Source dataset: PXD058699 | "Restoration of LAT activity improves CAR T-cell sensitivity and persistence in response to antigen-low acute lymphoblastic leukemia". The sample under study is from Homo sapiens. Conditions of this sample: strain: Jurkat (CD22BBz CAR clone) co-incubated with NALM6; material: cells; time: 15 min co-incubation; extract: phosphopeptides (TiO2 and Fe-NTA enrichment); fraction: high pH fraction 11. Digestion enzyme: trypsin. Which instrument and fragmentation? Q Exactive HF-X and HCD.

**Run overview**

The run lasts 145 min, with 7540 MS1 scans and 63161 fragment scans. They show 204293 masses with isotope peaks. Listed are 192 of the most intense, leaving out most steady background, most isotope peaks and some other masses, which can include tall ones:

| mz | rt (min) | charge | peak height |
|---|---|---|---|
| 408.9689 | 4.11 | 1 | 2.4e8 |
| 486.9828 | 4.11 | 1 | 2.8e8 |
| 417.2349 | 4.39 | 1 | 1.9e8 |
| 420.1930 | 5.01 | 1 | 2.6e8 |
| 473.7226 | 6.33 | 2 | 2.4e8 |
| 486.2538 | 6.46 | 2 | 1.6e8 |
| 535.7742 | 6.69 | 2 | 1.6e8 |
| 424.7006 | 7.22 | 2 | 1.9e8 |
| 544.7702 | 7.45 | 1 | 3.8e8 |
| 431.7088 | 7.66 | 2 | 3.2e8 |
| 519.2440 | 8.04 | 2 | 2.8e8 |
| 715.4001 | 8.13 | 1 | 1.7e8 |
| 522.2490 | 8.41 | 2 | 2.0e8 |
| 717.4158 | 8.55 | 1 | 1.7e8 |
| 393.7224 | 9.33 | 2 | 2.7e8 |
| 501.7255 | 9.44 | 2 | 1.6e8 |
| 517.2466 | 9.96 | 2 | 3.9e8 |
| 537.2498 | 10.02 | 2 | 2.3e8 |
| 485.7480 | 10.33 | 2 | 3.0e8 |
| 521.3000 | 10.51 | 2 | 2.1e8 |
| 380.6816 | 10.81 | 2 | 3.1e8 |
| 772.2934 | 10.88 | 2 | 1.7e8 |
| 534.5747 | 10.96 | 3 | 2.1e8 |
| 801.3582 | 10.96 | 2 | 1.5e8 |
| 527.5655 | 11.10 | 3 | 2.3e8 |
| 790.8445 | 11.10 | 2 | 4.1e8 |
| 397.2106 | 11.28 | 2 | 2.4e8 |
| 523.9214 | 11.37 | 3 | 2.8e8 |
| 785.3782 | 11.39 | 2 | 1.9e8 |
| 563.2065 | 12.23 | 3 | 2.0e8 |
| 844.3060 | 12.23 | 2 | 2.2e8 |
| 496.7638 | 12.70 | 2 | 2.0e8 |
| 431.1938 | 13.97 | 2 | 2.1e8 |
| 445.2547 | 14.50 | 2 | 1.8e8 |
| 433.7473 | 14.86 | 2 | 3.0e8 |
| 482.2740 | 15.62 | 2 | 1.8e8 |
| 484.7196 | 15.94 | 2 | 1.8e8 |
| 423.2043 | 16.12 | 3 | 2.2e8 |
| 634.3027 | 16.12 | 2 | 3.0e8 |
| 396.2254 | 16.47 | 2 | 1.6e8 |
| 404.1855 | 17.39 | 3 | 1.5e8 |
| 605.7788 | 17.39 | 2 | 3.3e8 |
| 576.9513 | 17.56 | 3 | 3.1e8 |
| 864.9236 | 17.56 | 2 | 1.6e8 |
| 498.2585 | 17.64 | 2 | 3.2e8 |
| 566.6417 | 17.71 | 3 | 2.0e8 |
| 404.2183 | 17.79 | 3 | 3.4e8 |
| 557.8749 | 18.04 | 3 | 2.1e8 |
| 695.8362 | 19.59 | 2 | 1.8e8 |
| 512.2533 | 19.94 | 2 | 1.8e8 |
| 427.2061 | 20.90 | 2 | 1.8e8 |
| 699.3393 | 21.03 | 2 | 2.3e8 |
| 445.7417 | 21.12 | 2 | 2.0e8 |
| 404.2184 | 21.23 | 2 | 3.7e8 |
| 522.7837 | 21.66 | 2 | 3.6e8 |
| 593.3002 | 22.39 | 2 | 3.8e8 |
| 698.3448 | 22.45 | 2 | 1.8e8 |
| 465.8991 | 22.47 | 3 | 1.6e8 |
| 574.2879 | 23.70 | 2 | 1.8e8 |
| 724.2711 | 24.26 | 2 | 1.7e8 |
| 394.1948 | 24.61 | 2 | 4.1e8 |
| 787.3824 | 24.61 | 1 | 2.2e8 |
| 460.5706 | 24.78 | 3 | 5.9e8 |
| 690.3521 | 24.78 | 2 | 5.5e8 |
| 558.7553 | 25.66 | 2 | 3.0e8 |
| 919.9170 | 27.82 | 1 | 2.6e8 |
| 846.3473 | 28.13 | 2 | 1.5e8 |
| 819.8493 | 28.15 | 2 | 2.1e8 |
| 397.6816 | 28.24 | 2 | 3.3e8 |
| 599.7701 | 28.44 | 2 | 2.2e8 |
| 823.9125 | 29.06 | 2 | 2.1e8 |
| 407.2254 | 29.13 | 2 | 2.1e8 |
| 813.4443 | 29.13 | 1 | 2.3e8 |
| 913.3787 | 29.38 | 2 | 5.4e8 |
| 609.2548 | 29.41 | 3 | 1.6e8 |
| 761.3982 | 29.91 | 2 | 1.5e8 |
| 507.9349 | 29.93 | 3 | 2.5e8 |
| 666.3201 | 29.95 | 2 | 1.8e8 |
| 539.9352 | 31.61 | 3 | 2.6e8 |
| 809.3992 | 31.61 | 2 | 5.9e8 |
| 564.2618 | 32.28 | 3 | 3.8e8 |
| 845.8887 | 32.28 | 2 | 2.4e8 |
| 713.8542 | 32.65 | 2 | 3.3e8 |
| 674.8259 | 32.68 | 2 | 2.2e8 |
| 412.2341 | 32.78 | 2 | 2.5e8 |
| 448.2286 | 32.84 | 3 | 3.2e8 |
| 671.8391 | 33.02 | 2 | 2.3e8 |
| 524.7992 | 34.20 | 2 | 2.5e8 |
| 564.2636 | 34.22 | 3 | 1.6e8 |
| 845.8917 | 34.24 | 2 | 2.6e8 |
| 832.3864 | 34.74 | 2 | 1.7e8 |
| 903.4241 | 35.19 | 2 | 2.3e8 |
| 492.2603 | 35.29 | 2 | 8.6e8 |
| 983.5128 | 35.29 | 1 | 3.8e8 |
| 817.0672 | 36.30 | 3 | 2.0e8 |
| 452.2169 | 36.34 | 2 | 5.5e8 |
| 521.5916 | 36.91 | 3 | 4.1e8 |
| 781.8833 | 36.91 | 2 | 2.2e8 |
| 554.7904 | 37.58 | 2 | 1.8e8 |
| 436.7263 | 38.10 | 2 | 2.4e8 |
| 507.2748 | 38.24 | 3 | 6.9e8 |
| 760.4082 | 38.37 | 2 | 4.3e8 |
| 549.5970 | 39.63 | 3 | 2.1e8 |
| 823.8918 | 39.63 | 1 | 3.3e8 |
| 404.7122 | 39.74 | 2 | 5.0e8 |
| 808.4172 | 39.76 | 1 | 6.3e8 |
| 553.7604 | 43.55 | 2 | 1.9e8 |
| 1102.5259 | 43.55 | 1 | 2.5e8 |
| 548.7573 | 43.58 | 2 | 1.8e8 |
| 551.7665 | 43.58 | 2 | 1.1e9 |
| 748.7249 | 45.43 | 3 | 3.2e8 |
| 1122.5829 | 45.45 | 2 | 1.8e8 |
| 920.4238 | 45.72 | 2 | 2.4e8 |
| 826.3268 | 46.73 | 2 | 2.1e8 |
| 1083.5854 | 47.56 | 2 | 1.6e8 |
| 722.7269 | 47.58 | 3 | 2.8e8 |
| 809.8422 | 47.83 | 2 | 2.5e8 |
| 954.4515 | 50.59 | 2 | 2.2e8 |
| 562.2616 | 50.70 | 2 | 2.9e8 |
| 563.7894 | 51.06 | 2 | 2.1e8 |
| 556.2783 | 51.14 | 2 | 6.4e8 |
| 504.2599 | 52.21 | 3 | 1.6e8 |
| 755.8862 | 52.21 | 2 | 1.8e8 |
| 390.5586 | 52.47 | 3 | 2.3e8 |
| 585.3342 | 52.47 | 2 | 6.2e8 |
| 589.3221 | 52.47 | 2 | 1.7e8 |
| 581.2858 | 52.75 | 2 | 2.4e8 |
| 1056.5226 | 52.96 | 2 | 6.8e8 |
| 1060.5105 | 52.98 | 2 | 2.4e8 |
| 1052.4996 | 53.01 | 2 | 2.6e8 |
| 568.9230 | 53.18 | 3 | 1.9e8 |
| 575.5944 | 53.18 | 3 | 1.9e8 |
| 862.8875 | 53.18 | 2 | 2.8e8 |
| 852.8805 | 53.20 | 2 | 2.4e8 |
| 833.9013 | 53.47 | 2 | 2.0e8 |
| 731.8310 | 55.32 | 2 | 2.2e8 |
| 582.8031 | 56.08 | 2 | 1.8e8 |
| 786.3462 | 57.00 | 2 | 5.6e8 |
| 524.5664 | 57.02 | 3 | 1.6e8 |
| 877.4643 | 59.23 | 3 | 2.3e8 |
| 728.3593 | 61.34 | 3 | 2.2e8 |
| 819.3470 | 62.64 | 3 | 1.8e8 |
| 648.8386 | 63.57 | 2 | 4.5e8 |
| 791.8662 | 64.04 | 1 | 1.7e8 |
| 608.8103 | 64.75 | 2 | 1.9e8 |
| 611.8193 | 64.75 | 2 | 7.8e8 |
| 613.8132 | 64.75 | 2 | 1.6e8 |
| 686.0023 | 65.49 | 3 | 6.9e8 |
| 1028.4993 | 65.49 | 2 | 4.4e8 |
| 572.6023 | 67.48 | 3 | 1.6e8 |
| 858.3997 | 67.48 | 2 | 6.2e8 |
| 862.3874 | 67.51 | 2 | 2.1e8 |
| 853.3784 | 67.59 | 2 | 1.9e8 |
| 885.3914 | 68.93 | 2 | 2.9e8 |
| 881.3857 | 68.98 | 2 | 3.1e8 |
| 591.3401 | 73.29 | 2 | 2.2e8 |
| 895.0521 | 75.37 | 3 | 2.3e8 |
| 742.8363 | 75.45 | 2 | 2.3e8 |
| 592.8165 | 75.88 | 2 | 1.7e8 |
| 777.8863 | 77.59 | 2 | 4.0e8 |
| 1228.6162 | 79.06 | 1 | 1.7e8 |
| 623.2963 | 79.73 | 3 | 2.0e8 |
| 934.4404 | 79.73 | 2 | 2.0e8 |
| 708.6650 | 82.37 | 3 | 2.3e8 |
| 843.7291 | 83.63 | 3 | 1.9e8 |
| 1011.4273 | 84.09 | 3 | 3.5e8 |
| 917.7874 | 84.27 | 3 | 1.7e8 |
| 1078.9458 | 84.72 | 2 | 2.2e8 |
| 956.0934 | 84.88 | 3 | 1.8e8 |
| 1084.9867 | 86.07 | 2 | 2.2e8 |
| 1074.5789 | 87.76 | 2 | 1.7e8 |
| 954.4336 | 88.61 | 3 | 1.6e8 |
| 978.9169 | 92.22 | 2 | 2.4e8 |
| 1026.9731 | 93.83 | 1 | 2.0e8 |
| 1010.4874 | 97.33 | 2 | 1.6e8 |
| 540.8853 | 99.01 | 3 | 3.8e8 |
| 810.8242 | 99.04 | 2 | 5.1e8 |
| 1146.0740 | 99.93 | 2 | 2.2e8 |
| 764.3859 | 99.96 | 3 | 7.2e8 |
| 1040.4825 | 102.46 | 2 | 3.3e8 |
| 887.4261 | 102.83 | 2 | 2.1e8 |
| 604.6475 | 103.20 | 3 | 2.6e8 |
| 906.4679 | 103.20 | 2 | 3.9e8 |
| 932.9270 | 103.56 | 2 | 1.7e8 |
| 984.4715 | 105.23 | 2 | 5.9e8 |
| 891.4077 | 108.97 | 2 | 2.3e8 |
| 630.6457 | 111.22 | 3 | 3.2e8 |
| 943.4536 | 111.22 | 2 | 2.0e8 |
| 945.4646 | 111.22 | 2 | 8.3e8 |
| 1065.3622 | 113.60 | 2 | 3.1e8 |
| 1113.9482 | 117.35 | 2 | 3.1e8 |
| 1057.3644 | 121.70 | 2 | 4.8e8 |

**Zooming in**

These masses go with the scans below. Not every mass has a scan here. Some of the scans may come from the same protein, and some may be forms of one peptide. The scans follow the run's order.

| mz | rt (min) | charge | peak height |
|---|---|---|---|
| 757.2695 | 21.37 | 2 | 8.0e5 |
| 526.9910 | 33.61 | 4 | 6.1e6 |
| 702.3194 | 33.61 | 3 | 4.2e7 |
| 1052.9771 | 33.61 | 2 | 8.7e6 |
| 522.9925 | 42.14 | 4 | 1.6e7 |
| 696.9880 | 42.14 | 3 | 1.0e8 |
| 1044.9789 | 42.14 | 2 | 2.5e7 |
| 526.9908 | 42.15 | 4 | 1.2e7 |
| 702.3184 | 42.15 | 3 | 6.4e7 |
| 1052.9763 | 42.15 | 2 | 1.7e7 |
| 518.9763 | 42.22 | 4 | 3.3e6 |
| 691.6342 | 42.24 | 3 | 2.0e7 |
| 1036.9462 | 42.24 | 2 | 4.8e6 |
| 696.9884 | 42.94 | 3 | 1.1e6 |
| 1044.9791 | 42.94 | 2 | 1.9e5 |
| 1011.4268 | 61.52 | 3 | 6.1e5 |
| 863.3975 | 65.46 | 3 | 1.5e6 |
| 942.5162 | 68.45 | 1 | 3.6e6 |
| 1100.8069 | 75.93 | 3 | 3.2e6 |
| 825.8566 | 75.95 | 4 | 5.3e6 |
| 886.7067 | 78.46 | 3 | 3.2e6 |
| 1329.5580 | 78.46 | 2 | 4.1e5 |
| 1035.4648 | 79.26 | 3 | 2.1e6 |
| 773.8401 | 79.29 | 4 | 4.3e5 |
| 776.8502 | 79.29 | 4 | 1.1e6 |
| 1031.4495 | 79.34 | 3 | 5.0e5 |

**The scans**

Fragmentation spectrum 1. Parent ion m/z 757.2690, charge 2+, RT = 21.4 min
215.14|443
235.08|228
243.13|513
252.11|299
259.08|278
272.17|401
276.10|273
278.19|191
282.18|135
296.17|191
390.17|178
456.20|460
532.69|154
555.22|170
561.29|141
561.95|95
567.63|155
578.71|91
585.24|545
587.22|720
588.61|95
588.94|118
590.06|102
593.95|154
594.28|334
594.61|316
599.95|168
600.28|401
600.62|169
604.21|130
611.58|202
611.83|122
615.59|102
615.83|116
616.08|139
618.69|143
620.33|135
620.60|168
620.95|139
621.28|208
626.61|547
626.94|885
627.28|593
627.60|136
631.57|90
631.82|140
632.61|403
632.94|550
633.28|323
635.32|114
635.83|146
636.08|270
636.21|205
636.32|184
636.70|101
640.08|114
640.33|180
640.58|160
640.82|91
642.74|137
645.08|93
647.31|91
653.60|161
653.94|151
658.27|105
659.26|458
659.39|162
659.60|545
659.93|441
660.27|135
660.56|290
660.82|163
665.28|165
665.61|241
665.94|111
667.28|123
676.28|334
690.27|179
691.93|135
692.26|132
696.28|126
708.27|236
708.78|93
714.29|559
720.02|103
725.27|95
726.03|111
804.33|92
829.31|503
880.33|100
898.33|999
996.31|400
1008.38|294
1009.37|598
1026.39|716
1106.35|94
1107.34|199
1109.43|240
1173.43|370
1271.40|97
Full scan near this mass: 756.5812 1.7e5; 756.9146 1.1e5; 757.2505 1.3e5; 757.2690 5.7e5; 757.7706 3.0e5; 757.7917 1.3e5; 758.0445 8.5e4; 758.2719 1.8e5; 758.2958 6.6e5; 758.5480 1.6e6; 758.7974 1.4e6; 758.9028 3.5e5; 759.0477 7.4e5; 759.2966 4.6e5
Match: LEM(ox)QS(ph)DEEC(cam)DR(+6) (0.99)
Fragment matches:
a2	215.14
b2	243.13
y2	296.17
b3	390.17
y3	456.20
y4	585.24
y9-H3PO4++	587.22
y9-CH4SO++	604.21
y9++	636.21
y5-H2O	696.28
y5	714.29
p-CH4SO++	725.27
y6	829.31
y7-H3PO4	898.33
y7	996.31
y8-H3PO4	1026.39
y8-H2O	1106.35
y8-NH3	1107.34
y9-H3PO4	1173.43
y9	1271.40

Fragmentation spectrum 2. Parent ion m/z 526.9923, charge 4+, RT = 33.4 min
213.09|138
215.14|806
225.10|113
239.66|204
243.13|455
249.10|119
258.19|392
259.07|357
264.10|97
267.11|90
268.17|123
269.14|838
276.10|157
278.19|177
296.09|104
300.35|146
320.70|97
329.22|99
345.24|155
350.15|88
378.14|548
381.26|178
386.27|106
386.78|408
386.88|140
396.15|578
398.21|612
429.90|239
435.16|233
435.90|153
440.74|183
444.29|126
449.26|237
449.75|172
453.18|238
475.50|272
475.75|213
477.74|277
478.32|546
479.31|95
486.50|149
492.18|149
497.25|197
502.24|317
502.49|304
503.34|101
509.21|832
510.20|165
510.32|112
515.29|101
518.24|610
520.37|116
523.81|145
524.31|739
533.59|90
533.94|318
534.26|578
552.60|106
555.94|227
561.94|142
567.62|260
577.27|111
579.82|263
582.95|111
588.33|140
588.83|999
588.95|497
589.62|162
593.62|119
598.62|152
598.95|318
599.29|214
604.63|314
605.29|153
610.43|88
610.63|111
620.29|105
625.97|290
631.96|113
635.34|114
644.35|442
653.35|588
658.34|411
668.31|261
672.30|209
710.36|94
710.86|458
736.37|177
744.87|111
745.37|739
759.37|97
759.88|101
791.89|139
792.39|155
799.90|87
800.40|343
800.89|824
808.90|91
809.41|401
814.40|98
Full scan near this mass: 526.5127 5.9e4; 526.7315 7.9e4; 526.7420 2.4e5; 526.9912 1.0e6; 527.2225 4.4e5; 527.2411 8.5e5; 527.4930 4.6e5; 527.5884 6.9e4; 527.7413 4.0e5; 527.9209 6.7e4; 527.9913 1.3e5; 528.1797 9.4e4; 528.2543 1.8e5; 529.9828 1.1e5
Match: LEM(ox)QS(ph)DEEC(cam)DR(+6)K(+4)PLSR(+6) (0.99)
Fragment matches:
a2	215.14
y4++	239.66
b2	243.13
y6+++	258.19
y2	268.17
y3	381.26
y6++	386.78
y10+++	435.90
y7++	444.29
y8++	524.31
y9-H2O++	579.82
y9++	588.83
y5	610.43
y10-H2O++	644.35
y10++	653.35
y11++	710.86
y12-H3PO4++	745.37
y13-H3PO4++	809.41

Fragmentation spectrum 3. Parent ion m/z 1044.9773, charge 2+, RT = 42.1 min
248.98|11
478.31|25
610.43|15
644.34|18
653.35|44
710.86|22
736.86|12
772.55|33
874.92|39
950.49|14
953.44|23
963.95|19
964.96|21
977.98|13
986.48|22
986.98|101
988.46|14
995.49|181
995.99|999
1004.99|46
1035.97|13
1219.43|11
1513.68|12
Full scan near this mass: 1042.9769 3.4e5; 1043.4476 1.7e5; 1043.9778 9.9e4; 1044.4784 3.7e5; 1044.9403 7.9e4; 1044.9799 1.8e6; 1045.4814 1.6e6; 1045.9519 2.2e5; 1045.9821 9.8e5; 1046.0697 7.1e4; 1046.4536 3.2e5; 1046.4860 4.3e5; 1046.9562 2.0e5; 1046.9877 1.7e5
Relative to scan 2, this peptide measures about 16.00 Da lighter. The peaks in common include scan 2's y5, y10++ and y11++.
Match: LEMQS(ph)DEEC(cam)DR(+6)K(+4)PLSR(+6) (0.90)
Fragment matches:
y4	478.31
y5	610.43
y10-H2O++	644.34
y10++	653.35
y11++	710.86
y6	772.55
y14-H3PO4++	874.92
p-H3PO4++	995.99
p-H2O++	1035.97
b10-H3PO4	1219.43
b12-H3PO4	1513.68

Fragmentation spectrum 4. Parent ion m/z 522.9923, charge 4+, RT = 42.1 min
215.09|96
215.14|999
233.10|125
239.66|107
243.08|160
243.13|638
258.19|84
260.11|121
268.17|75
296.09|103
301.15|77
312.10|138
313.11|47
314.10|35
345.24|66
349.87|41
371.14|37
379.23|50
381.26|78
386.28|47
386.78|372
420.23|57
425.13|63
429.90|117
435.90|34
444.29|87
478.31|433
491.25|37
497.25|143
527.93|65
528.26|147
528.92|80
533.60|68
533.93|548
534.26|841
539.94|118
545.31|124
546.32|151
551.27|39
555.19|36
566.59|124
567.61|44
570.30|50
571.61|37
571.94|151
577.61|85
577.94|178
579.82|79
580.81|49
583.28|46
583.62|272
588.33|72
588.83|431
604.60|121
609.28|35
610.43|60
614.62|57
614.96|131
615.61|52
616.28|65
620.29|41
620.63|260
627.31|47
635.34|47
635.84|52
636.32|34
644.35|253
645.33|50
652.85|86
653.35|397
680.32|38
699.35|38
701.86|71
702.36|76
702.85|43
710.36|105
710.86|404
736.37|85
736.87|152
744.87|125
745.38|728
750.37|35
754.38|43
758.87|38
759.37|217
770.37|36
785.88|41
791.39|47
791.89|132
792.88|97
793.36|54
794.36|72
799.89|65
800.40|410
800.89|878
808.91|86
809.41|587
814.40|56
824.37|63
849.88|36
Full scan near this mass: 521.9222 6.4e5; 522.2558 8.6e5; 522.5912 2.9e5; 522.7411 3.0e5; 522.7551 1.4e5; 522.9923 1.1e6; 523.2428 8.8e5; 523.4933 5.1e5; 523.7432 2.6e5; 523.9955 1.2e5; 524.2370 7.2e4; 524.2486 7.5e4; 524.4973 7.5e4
The same neutral mass as scan 3, at another charge and at about the same time. The peaks in common include scan 3's y4, y5, y10++ and y11++.
Match: LEMQS(ph)DEEC(cam)DR(+6)K(+4)PLSR(+6) (0.99)
Fragment matches:
a2	215.14
y4++	239.66
b2	243.13
y6+++	258.19
internal MQ	260.11
y2	268.17
y8+++	349.87
y3	381.26
y6++	386.78
y10+++	435.90
y7++	444.29
y4	478.31
internal C(cam)DR(+6)K(+4)	570.30
y9-H2O++	579.82
y9++	588.83
y5	610.43
y14+++	616.28
y10-H2O++	644.35
y10++	653.35
y11-H2O++	701.86
y11-NH3++	702.36
y11++	710.86
y12-H3PO4++	745.38
y12++	794.36
y13-H3PO4++	809.41
y13-NH3++	849.88

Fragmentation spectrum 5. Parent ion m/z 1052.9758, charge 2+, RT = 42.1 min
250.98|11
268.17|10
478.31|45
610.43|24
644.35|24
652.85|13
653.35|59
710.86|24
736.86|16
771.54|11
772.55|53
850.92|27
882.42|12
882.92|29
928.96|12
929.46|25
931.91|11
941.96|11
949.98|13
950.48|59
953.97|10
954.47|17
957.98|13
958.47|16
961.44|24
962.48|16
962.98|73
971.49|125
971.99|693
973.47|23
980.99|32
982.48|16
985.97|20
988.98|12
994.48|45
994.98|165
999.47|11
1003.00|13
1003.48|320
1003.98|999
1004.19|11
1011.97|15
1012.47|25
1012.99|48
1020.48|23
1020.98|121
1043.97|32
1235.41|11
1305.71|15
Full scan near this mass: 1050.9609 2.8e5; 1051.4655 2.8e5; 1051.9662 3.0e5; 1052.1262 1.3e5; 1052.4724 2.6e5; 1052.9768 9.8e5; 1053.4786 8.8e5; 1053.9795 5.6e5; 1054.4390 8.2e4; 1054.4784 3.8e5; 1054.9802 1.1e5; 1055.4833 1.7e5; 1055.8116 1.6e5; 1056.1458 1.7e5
The same neutral mass as scan 2, in a different charge state, but 9 min later. The peaks in common include scan 2's y2, y5, y10++ and y11++.
Match: LEM(ox)QS(ph)DEEC(cam)DR(+6)K(+4)PLSR(+6) (0.90)
Fragment matches:
y2	268.17
y4	478.31
y5	610.43
y10-H2O++	644.35
y10++	653.35
y11++	710.86
y6	772.55
y14-H3PO4++	882.92
y14++	931.91
p-H3PO4++	1003.98
p-CH4SO++	1020.98
p-H2O++	1043.97
y10	1305.71

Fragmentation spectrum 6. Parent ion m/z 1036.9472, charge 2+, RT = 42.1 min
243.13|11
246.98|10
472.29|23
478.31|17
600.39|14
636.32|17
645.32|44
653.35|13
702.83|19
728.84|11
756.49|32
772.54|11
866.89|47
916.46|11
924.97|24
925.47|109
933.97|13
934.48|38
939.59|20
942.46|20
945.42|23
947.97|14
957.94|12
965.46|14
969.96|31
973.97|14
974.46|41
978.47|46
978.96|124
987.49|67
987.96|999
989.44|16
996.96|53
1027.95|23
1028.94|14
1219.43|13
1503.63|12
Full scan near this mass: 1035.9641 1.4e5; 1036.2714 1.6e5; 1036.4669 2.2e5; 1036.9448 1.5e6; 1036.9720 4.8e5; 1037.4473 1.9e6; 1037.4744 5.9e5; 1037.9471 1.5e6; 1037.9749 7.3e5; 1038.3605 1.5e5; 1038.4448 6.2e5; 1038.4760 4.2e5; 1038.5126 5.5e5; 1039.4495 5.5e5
Against scan 3, the neutral mass is about 16.06 Da lighter. Moved by the same mass, divided by the ion's charge: scan 3's y6 to 756.49, y10++ to 645.32, y11++ to 702.83.
Match: LEMQS(ph)DEEC(cam)DRKPLSR (0.90)
Fragment matches:
b2	243.13
y4	472.29
y5	600.39
y10-H2O++	636.32
y10++	645.32
y11++	702.83
y6	756.49
y14-H3PO4++	866.89
p-H3PO4++	987.96
p-H2O++	1027.95
b10-H3PO4	1219.43
b12-H3PO4	1503.63

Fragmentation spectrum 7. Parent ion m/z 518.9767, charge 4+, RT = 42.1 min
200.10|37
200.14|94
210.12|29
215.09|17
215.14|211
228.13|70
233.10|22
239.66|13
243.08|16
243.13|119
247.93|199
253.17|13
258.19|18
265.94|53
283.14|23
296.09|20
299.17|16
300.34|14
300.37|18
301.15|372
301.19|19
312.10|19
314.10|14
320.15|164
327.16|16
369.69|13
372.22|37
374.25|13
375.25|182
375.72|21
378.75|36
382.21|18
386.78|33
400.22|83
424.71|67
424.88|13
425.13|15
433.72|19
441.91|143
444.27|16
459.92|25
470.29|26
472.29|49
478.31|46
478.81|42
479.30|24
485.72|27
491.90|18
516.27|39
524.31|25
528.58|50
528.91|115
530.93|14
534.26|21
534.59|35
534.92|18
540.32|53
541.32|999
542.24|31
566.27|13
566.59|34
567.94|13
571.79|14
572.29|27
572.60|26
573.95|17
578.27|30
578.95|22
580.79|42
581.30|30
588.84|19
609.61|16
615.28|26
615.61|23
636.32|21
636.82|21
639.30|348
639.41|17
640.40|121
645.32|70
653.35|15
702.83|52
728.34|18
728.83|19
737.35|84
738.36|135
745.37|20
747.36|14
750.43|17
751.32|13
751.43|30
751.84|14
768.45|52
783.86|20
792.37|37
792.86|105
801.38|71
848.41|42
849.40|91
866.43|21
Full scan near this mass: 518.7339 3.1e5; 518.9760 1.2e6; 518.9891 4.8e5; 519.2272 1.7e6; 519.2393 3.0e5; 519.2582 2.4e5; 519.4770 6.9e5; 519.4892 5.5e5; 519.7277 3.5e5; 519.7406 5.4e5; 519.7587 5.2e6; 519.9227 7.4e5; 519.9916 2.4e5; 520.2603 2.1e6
Same neutral mass as scan 6, in a different charge state and at about the same time. The peaks in common include that scan's b2, y4, y10++ and y11++.
Match: LEMQS(ph)DEEC(cam)DRKPLSR (0.99)
Fragment matches:
a2	215.14
y4-NH3++	228.13
b2	243.13
y6++	378.75
y4	472.29
y8++	516.27
y9-H2O++	571.79
y9-NH3++	572.29
y9++	580.79
y10-H2O++	636.32
y10-H2O++ 13C	636.82
y10++	645.32
y11++	702.83
y12-H3PO4++	737.35
y13-H3PO4++	801.38

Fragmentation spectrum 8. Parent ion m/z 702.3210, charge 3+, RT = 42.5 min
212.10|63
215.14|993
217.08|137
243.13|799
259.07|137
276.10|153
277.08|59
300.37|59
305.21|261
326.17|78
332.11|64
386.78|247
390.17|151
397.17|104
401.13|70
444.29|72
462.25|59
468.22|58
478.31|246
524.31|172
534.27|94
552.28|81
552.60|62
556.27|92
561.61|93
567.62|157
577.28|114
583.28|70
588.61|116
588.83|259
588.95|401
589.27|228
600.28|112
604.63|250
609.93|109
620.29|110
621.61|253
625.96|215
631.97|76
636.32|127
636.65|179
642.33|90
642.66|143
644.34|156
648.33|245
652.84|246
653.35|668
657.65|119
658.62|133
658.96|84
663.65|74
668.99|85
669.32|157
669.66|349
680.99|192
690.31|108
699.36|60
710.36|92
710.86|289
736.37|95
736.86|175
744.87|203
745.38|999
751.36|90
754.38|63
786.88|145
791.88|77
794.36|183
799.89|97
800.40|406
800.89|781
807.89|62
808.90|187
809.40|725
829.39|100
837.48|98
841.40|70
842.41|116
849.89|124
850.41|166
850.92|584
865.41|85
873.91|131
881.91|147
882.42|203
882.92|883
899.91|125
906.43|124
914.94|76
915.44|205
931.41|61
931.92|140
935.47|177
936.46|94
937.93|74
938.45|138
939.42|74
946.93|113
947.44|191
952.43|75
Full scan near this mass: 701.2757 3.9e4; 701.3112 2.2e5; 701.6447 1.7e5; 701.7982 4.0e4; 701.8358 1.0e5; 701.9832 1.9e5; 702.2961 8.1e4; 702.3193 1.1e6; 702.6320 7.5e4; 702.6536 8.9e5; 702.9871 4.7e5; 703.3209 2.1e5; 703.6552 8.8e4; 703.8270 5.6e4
Same neutral mass as scan 2, in a different charge state, but 9 min later. Shared peaks include scan 2's b2, y6++, y7++, y8++, y9++, y10++ and y11++.
Match: LEM(ox)QS(ph)DEEC(cam)DR(+6)K(+4)PLSR(+6) (0.99)
Fragment matches:
a2	215.14
b2	243.13
b3-CH4SO	326.17
y6++	386.78
b3	390.17
y7++	444.29
y4	478.31
y8++	524.31
y9++	588.83
y14+++	621.61
y10-H2O++	644.34
y10++	653.35
p-H3PO4+++	669.66
p-CH4SO+++	680.99
y11++	710.86
y12-H3PO4++	745.38
y12++	794.36
y13-H3PO4++	809.40
y13-NH3++	849.89
y14-H3PO4++	882.92
y14-CH4SO++	899.91
y14++	931.92
y15-H3PO4++	947.44

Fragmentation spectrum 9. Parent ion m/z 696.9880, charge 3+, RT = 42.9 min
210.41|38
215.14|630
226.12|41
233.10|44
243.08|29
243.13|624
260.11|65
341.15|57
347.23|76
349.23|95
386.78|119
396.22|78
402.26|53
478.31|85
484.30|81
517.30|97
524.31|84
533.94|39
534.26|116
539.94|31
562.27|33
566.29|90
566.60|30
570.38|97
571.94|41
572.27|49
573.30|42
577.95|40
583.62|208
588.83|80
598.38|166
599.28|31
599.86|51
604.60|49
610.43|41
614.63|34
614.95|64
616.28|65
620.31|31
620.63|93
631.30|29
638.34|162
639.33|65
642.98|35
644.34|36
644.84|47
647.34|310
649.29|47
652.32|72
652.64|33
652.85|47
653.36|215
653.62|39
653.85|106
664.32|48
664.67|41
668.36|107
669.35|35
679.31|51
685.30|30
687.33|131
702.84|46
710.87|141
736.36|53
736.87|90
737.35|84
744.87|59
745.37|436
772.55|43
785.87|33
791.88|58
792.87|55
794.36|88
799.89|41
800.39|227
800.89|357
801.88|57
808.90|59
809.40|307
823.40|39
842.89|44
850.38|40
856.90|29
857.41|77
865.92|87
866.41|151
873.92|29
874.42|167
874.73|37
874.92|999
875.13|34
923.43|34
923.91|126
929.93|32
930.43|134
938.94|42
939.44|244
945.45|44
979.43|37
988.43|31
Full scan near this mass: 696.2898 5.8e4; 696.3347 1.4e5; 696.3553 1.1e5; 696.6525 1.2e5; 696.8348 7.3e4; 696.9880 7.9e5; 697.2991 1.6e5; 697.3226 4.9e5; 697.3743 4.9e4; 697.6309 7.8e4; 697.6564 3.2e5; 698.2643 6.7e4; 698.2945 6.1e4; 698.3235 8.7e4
The same neutral mass as scan 4, in a different charge state. Recurring here: scan 4's y4, y5, y6++, y9++, y10++, y11++, y12++ and y14+++.
Match: LEMQS(ph)DEEC(cam)DR(+6)K(+4)PLSR(+6) (0.99)
Fragment matches:
a2	215.14
b2	243.13
internal MQ	260.11
y6++	386.78
y4	478.31
y8++	524.31
y9++	588.83
y5	610.43
y14+++	616.28
y10-H2O++	644.34
y10-NH3++	644.84
y10++	653.36
p-H3PO4+++	664.32
y11++	710.87
y12-H3PO4++	745.37
y6	772.55
y12++	794.36
y13-H3PO4++	809.40
y14-H3PO4++	874.92
y14++	923.91
y15-H3PO4++	939.44
y15-H2O++	979.43
y15++	988.43

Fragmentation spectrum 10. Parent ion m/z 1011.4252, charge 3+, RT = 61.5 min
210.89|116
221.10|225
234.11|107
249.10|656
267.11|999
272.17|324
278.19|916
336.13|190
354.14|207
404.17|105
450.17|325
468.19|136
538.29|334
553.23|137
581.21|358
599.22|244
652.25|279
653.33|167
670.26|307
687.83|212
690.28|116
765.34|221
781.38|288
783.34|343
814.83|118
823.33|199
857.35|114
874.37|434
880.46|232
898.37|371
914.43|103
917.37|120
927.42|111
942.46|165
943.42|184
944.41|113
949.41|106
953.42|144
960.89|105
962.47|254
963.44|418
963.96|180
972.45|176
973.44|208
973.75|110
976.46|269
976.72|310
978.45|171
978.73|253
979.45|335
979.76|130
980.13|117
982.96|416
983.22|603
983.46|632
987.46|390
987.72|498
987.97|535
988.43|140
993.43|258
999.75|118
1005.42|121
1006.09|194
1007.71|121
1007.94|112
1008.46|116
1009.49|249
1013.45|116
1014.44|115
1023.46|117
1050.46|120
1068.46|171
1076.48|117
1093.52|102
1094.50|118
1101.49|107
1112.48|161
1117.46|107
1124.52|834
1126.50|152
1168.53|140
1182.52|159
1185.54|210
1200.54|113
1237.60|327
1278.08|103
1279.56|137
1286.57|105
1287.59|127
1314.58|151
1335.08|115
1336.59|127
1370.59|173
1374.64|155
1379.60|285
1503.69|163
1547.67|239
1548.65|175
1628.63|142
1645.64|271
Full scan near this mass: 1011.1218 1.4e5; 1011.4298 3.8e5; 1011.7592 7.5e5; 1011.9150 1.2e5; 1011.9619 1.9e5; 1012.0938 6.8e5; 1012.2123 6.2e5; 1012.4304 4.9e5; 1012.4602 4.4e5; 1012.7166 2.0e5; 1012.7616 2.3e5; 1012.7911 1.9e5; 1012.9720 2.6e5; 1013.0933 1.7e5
Match: EHSNMAIDLTSSTPNGQHAS(ph)PSHMTSTN (0.99)
Fragment matches:
y2	234.11
b2-H2O	249.10
b2	267.11
b3-H2O	336.13
b3	354.14
b4-H2O	450.17
b4	468.19
y5	553.23
b5-H2O	581.21
b5	599.22
b6-H2O	652.25
b6	670.26
y6	690.28
b7-H2O	765.34
b7	783.34
y15-NH3++	814.83
y15++	823.33
y8-NH3	857.35
y8	874.37
b8	898.37
y17++	917.37
y18++	960.89
b9-H2O	993.43
p-H2O+++	1005.42
y10-H3PO4	1014.44
y21-H3PO4++	1076.48
b10-H2O	1094.50
b10	1112.48
y23-H3PO4++	1168.53
b11-NH3	1182.52
y12-H3PO4	1279.56
b12	1286.57
y13-H3PO4	1336.59
b13-NH3	1370.59
y15-H3PO4	1547.67
y15-NH3	1628.63
y15	1645.64

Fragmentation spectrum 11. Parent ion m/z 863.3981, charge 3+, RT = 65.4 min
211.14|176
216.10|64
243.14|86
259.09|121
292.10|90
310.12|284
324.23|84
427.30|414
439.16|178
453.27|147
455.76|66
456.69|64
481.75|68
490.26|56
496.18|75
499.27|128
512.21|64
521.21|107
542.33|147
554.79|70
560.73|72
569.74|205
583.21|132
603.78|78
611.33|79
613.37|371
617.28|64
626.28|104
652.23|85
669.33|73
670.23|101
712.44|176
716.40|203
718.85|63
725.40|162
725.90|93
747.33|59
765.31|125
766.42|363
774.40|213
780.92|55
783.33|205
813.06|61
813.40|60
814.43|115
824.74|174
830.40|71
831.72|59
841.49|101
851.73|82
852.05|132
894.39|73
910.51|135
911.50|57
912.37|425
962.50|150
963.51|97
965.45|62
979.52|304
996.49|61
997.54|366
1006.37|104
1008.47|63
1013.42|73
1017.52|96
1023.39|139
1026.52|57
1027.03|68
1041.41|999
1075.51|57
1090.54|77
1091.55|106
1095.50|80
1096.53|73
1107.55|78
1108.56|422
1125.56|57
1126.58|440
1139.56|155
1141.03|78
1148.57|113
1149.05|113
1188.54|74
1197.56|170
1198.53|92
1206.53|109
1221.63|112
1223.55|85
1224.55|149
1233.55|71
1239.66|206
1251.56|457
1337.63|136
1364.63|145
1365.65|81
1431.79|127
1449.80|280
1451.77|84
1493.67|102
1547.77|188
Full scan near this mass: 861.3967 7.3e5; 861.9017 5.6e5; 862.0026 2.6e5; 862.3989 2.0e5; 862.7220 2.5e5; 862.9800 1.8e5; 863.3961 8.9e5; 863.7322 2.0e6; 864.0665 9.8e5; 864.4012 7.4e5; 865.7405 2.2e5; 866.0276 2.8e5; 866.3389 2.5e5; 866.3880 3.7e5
Match: GHDEGSSLEEPLIESS(ph)EVADNR(+6)K(+4) (0.99)
Fragment matches:
internal PL	211.14
internal LE	243.14
internal EE	259.09
b6++	292.10
b3	310.12
internal PLI	324.23
y3	427.30
b4	439.16
internal EPLI	453.27
y8-H3PO4++	455.76
b9++	456.69
b5	496.18
y9-H3PO4++	499.27
b10-H2O++	512.21
b10++	521.21
y4	542.33
b11-H2O++	560.73
b11++	569.74
b6	583.21
y10-H2O++	603.78
y5	613.37
b12-H2O++	617.28
b12++	626.28
b7-H2O	652.23
y11++	669.33
b7	670.23
y6	712.44
y13-H3PO4++	725.40
b14++	747.33
b8-H2O	765.31
y13++	774.40
b8	783.33
y14-NH3++	830.40
y7	841.49
y8-H3PO4	910.51
b9	912.37
y9-H3PO4	997.54
y8	1008.47
a10	1013.42
b10-H2O	1023.39
y19-H3PO4++	1026.52
b10	1041.41
y19++	1075.51
y9	1095.50
y10-H3PO4	1126.58
y21-H3PO4++	1148.57
y21-H2O++	1188.54
y21++	1197.56
y10-H2O	1206.53
a12	1223.55
y10	1224.55
b12-H2O	1233.55
y11-H3PO4	1239.66
b12	1251.56
y11	1337.63
b13	1364.63
y13-H3PO4	1449.80
b14	1493.67
y13	1547.77

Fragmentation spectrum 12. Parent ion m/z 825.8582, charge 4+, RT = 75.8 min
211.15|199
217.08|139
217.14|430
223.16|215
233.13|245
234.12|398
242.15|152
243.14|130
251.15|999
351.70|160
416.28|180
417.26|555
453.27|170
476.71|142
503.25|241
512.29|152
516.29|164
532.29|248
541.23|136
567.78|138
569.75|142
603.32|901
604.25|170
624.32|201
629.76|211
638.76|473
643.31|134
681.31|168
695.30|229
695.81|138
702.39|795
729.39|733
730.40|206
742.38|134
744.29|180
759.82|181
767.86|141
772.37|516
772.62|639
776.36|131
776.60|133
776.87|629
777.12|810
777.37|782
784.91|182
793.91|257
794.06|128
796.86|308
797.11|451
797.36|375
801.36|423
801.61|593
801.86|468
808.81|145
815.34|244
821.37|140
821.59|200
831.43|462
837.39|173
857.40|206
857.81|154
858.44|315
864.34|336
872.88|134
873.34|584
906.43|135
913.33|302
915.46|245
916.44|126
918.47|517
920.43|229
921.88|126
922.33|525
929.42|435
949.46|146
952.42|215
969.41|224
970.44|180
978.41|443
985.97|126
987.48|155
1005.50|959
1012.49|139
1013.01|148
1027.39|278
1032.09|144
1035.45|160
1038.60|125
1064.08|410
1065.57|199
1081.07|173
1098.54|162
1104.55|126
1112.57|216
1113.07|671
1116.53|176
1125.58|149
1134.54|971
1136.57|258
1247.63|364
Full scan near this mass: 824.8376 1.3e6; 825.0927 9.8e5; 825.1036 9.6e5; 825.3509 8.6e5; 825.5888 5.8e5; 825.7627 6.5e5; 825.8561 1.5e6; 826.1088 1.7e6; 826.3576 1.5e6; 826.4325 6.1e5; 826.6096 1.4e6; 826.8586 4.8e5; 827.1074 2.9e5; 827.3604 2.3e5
Match: EDEIRGHDEGS(ph)S(ph)LEEPLIESSEVADNRK (0.99)
Fragment matches:
internal PL	211.15
a2	217.08
internal EI	243.14
y6++	351.70
y3	417.26
internal EPLI	453.27
b8++	476.71
y9++	503.25
y4	532.29
b9++	541.23
y10++	567.78
b10++	569.75
y5	603.32
b11-H3PO4++	604.25
y11++	624.32
b5	643.31
y6	702.39
y13++	729.39
b13-H3PO4++	744.29
y14-H2O++	784.91
y14++	793.91
p-H3PO4++++	801.36
p-H3PO4++++ 13C	801.61
p-H3PO4++++ 13C2	801.86
p-H2O++++	821.37
p-NH3++++	821.59
y7	831.43
b7	837.39
b14++	857.81
y15++	858.44
b15-H3PO4++	873.34
b15-H2O++	913.33
y8	918.47
b16-H3PO4++	921.88
b15++	922.33
b8	952.42
b17-H3PO4++	978.41
y9-H2O	987.48
y9	1005.50
b17++	1027.39
y10-H2O	1116.53
y10	1134.54
y11	1247.63

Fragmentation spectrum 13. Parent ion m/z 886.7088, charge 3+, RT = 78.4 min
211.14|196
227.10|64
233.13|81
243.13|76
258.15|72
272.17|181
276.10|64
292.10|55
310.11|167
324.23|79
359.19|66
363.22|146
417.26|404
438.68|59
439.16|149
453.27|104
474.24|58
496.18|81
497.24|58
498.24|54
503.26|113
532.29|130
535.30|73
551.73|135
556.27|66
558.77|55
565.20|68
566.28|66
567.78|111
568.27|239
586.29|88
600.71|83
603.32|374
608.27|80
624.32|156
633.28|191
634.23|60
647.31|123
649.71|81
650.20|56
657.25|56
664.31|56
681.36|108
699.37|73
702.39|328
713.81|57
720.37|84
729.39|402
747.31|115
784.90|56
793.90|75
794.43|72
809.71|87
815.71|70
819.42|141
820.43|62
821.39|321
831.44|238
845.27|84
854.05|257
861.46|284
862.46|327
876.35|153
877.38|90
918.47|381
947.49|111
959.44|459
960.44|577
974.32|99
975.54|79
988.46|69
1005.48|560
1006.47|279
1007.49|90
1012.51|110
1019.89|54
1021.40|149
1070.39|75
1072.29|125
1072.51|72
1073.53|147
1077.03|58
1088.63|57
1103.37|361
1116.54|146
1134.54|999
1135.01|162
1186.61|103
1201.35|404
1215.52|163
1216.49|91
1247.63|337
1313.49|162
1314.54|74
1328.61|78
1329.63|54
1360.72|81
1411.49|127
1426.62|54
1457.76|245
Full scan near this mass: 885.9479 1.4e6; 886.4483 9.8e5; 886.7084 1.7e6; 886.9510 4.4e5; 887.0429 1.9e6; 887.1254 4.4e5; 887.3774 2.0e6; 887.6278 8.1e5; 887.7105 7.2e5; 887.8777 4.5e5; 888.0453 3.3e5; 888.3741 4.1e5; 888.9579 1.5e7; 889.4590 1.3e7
Compared with scan 12, this peptide measures about 642.30 Da lighter. The peaks in common include that scan's y7, y8, y10, y10++, y11, y11++, y13++ and y14++. Shifted by that mass: that scan's b8 to 310.11 (b3 here).
Match: GHDEGS(ph)S(ph)LEEPLIESSEVADNRK (0.99)
Fragment matches:
internal PL	211.14
internal EP	227.10
internal LE	243.13
b3-H2O	292.10
b3	310.11
internal PLI	324.23
y3	417.26
b4	439.16
internal EPLI	453.27
b5	496.18
y4	532.29
y10-H2O++	558.77
b6-H3PO4	565.20
y10++	567.78
y5-NH3	586.29
b11-H3PO4++	600.71
y5	603.32
y11++	624.32
b11++	649.71
b12-H3PO4++	657.25
y6	702.39
b13-H3PO4++	713.81
y13-H2O++	720.37
y13++	729.39
y14-H2O++	784.90
y14++	793.90
y7	831.44
b8-H3PO4	845.27
p-H3PO4+++	854.05
y8	918.47
b9-H3PO4	974.32
b9	1072.29
b10-H3PO4	1103.37
y10-H2O	1116.54
y10	1134.54
b10	1201.35
y11	1247.63
b12-H3PO4	1313.49
y12	1360.72
b12	1411.49
y13	1457.76

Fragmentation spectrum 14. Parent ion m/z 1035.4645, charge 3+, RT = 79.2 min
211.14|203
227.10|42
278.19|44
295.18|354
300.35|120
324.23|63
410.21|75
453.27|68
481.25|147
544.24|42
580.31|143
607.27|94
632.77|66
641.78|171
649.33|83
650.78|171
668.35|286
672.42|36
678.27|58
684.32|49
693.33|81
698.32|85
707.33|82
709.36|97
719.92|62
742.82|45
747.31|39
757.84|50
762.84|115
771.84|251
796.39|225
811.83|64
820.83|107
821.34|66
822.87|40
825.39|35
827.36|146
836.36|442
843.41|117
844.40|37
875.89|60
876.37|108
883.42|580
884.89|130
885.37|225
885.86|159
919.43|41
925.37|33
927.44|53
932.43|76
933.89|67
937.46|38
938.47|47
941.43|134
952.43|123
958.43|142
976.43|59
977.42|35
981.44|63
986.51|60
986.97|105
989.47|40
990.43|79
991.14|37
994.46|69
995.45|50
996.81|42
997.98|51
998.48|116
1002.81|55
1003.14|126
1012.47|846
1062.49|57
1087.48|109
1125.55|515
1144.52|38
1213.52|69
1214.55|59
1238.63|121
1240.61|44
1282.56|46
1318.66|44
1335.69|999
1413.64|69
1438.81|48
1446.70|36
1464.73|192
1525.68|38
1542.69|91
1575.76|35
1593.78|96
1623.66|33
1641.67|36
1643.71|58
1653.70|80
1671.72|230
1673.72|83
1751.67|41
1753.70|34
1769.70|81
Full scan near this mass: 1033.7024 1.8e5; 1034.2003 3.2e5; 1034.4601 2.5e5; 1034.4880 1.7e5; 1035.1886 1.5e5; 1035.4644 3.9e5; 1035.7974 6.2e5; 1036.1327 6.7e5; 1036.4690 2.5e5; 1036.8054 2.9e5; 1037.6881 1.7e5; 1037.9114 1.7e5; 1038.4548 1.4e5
Match: EDEIR(+6)GHDEGS(ph)SLEEPLIESSEVADNR(+6) (0.85); else EDEIR(+6)GHDEGSS(ph)LEEPLIESSEVADNR(+6) (0.10)
These differ only in where the modification sits.
Fragment matches (top candidate):
internal PL	211.14
internal EP	227.10
y2	295.18
internal PLI	324.23
y3	410.21
internal EPLI	453.27
y4	481.25
b9++	544.24
y5	580.31
b11-H3PO4++	607.27
b5	649.33
b12-H3PO4++	650.78
y12++	668.35
b13-H3PO4++	707.33
y6	709.36
b13-H2O++	747.31
b14-H3PO4++	771.84
y7	796.39
b14-H2O++	811.83
b14++	820.83
b7-H2O	825.39
b15-H3PO4++	836.36
b7	843.41
y8	883.42
b16-H3PO4++	884.89
b16-NH3++	925.37
b16++	933.89
b17-H3PO4++	941.43
b8	958.43
b17++	990.43
y9-H2O	994.46
y9-NH3	995.45
b18-H3PO4++	997.98
b18-H3PO4++ 13C	998.48
p-H3PO4+++	1002.81
p-H3PO4+++ 13C	1003.14
y9	1012.47
b19-H3PO4++	1062.49
b9	1087.48
y10	1125.55
b11-H3PO4	1213.52
y11	1238.63
y12-NH3	1318.66
y12	1335.69
b13-H3PO4	1413.64
y13-H2O	1446.70
y13	1464.73
b14-H3PO4	1542.69
y14-H2O	1575.76
y14	1593.78
b14-NH3	1623.66
b15-H3PO4	1671.72
b15	1769.70

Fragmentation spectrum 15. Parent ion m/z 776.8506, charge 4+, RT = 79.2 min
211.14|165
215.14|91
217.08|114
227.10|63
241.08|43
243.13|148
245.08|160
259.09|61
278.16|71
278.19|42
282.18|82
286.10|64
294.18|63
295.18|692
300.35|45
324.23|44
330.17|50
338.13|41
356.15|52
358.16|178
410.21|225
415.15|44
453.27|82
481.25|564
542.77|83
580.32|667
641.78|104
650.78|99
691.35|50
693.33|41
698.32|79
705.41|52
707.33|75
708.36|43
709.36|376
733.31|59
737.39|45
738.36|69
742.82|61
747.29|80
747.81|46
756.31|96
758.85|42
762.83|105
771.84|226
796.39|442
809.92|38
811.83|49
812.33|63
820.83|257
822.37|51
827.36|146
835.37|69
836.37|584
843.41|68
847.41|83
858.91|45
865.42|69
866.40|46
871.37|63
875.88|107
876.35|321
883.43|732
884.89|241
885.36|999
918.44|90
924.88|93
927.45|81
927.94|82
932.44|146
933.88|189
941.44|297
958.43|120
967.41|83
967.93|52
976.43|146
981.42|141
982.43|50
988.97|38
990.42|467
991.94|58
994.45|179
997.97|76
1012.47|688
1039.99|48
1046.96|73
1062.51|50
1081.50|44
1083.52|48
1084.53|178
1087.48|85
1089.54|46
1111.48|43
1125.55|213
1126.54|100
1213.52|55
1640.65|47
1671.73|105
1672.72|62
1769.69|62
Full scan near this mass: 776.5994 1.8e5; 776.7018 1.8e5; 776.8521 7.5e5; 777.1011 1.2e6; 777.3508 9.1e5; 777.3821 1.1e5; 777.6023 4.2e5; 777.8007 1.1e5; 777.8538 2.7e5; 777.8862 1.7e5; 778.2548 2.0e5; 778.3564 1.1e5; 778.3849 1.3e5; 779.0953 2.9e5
Same neutral mass as scan 14, in a different charge state and at about the same time. Shared peaks include scan 14's y3, y4, y5, y6, y7, y8, y9 and y10.
Match: EDEIR(+6)GHDEGS(ph)SLEEPLIESSEVADNR(+6) (0.55); else EDEIR(+6)GHDEGSS(ph)LEEPLIESSEVADNR(+6) (0.40)
These differ only in where the modification sits.
Fragment matches (top candidate):
internal PL	211.14
internal EI-CO	215.14
a2	217.08
internal EP	227.10
internal EE-H2O	241.08
internal EI	243.13
b2	245.08
internal EE	259.09
y2-NH3	278.16
y2	295.18
internal PLI	324.23
internal SLE	330.17
internal EEP-H2O	338.13
internal EEP	356.15
internal DEI	358.16
y3	410.21
internal EPLI	453.27
y4	481.25
y5	580.32
b12-H3PO4++	650.78
y6-H2O	691.35
b13-H3PO4++	707.33
y6	709.36
b13++	756.31
b14-H3PO4++	771.84
y7	796.39
b14-H2O++	811.83
b14-NH3++	812.33
b14++	820.83
b15-H3PO4++	836.37
b7	843.41
y8-H2O	865.42
y8-NH3	866.40
b15-H2O++	876.35
y8	883.43
b16-H3PO4++	884.89
b15++	885.36
b16-H2O++	924.88
b16++	933.88
b17-H3PO4++	941.44
b8	958.43
b17-H2O++	981.42
b17++	990.42
y9-H2O	994.45
b18-H3PO4++	997.97
y9	1012.47
b18++	1046.96
b19-H3PO4++	1062.51
b9	1087.48
b19++	1111.48
y10	1125.55
b11-H3PO4	1213.52
b14	1640.65
b15-H3PO4	1671.73
b15	1769.69

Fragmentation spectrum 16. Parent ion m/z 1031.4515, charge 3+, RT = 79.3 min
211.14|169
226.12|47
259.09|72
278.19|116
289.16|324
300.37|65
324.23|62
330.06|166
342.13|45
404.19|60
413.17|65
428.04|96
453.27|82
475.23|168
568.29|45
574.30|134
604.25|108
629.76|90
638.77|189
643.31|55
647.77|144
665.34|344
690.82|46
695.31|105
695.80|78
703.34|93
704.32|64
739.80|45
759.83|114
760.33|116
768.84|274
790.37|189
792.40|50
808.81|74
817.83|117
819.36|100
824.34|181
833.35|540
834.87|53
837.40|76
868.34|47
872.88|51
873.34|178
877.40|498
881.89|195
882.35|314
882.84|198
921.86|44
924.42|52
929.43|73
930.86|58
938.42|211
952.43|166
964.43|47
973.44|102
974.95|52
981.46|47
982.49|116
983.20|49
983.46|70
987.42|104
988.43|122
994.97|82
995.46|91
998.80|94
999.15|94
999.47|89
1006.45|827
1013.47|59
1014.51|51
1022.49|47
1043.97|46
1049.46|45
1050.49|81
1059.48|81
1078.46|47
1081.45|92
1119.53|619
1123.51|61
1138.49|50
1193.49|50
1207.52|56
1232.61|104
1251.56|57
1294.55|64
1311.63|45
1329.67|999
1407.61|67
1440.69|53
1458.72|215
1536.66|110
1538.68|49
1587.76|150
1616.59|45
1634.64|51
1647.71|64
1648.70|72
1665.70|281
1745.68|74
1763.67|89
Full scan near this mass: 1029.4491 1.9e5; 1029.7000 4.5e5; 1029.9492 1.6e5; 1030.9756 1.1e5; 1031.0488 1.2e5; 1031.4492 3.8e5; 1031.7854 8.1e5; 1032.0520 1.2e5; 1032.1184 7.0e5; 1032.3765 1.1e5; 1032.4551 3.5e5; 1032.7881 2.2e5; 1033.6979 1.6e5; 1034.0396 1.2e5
Match: EDEIRGHDEGS(ph)SLEEPLIESSEVADNR (0.90); else EDEIRGHDEGSS(ph)LEEPLIESSEVADNR (0.10)
These differ only in where the modification sits.
Fragment matches (top candidate):
internal PL	211.14
internal EE	259.09
y2	289.16
internal PLI	324.23
y3	404.19
internal EPLI	453.27
y4	475.23
y5	574.30
b11-H3PO4++	604.25
b5	643.31
b12-H3PO4++	647.77
y12++	665.34
y6	703.34
b13-H3PO4++	704.32
b14-H3PO4++	768.84
y7	790.37
b14-H2O++	808.81
b14++	817.83
b15-H3PO4++	833.35
b15-H2O++	873.34
y8	877.40
b16-H3PO4++	881.89
b15++	882.35
b16-H2O++	921.86
a8	924.42
b16++	930.86
b17-H3PO4++	938.42
b8	952.43
b17++	987.42
y9-H2O	988.43
b18-H3PO4++	994.97
p-H3PO4+++	998.80
y9	1006.45
b18++	1043.97
b19-H3PO4++	1059.48
b9	1081.45
y10	1119.53
b10	1138.49
b11-H3PO4	1207.52
y11	1232.61
b12-H3PO4	1294.55
y12-H2O	1311.63
y12	1329.67
b13-H3PO4	1407.61
y13-H2O	1440.69
y13	1458.72
b14-H3PO4	1536.66
y14	1587.76
b14	1634.64
b15-H3PO4	1665.70
b15-H2O	1745.68
b15	1763.67

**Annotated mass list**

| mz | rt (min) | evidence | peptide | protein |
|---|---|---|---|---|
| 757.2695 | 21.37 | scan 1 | LEM(ox)QS(ph)DEEC(cam)DR(+6) | IKZF2 |
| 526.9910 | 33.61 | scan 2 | LEM(ox)QS(ph)DEEC(cam)DR(+6)K(+4)PLSR(+6) | IKZF2 |
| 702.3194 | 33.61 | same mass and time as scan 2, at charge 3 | LEM(ox)QS(ph)DEEC(cam)DR(+6)K(+4)PLSR(+6) | IKZF2 |
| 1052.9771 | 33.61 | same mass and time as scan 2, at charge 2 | LEM(ox)QS(ph)DEEC(cam)DR(+6)K(+4)PLSR(+6) | IKZF2 |
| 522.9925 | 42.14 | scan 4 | LEMQS(ph)DEEC(cam)DR(+6)K(+4)PLSR(+6) | IKZF2 |
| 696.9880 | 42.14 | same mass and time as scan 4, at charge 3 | LEMQS(ph)DEEC(cam)DR(+6)K(+4)PLSR(+6) | IKZF2 |
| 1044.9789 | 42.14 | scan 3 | LEMQS(ph)DEEC(cam)DR(+6)K(+4)PLSR(+6) | IKZF2 |
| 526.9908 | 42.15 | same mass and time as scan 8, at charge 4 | LEM(ox)QS(ph)DEEC(cam)DR(+6)K(+4)PLSR(+6) | IKZF2 |
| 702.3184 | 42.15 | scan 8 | LEM(ox)QS(ph)DEEC(cam)DR(+6)K(+4)PLSR(+6) | IKZF2 |
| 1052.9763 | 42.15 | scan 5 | LEM(ox)QS(ph)DEEC(cam)DR(+6)K(+4)PLSR(+6) | IKZF2 |
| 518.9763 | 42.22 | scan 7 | LEMQS(ph)DEEC(cam)DRKPLSR | IKZF2 |
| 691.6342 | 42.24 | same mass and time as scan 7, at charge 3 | LEMQS(ph)DEEC(cam)DRKPLSR | IKZF2 |
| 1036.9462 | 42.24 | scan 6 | LEMQS(ph)DEEC(cam)DRKPLSR | IKZF2 |
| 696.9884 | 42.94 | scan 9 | LEMQS(ph)DEEC(cam)DR(+6)K(+4)PLSR(+6) | IKZF2 |
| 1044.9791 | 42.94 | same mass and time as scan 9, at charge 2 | LEMQS(ph)DEEC(cam)DR(+6)K(+4)PLSR(+6) | IKZF2 |
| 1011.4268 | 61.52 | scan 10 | EHSNMAIDLTSSTPNGQHAS(ph)PSHMTSTN | IKZF2 |
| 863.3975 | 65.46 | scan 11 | GHDEGSSLEEPLIESS(ph)EVADNR(+6)K(+4) | IKZF2 |
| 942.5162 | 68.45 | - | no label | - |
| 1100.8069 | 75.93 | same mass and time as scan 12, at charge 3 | EDEIRGHDEGS(ph)S(ph)LEEPLIESSEVADNRK | IKZF2 |
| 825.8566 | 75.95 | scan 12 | EDEIRGHDEGS(ph)S(ph)LEEPLIESSEVADNRK | IKZF2 |
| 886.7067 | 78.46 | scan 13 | GHDEGS(ph)S(ph)LEEPLIESSEVADNRK | IKZF2 |
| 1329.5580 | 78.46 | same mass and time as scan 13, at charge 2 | GHDEGS(ph)S(ph)LEEPLIESSEVADNRK | IKZF2 |
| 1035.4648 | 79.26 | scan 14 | EDEIR(+6)GHDEGS(ph)SLEEPLIESSEVADNR(+6) (site uncertain) | IKZF2 |
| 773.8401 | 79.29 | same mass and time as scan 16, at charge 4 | EDEIRGHDEGS(ph)SLEEPLIESSEVADNR (site uncertain) | IKZF2 |
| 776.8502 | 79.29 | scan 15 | EDEIR(+6)GHDEGS(ph)SLEEPLIESSEVADNR(+6) (site uncertain) | IKZF2 |
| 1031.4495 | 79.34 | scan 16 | EDEIRGHDEGS(ph)SLEEPLIESSEVADNR (site uncertain) | IKZF2 |

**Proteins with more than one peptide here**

- Scans 1, 2, 3, 4, 5, 6, 7, 8, 9, 10, 11, 12, 13, 14, 15 and 16: 6 peptides of Zinc finger protein Helios (IKZF2, Q9UKS7). These scans cover residues 21-48 and 52-95 of its 526 residues.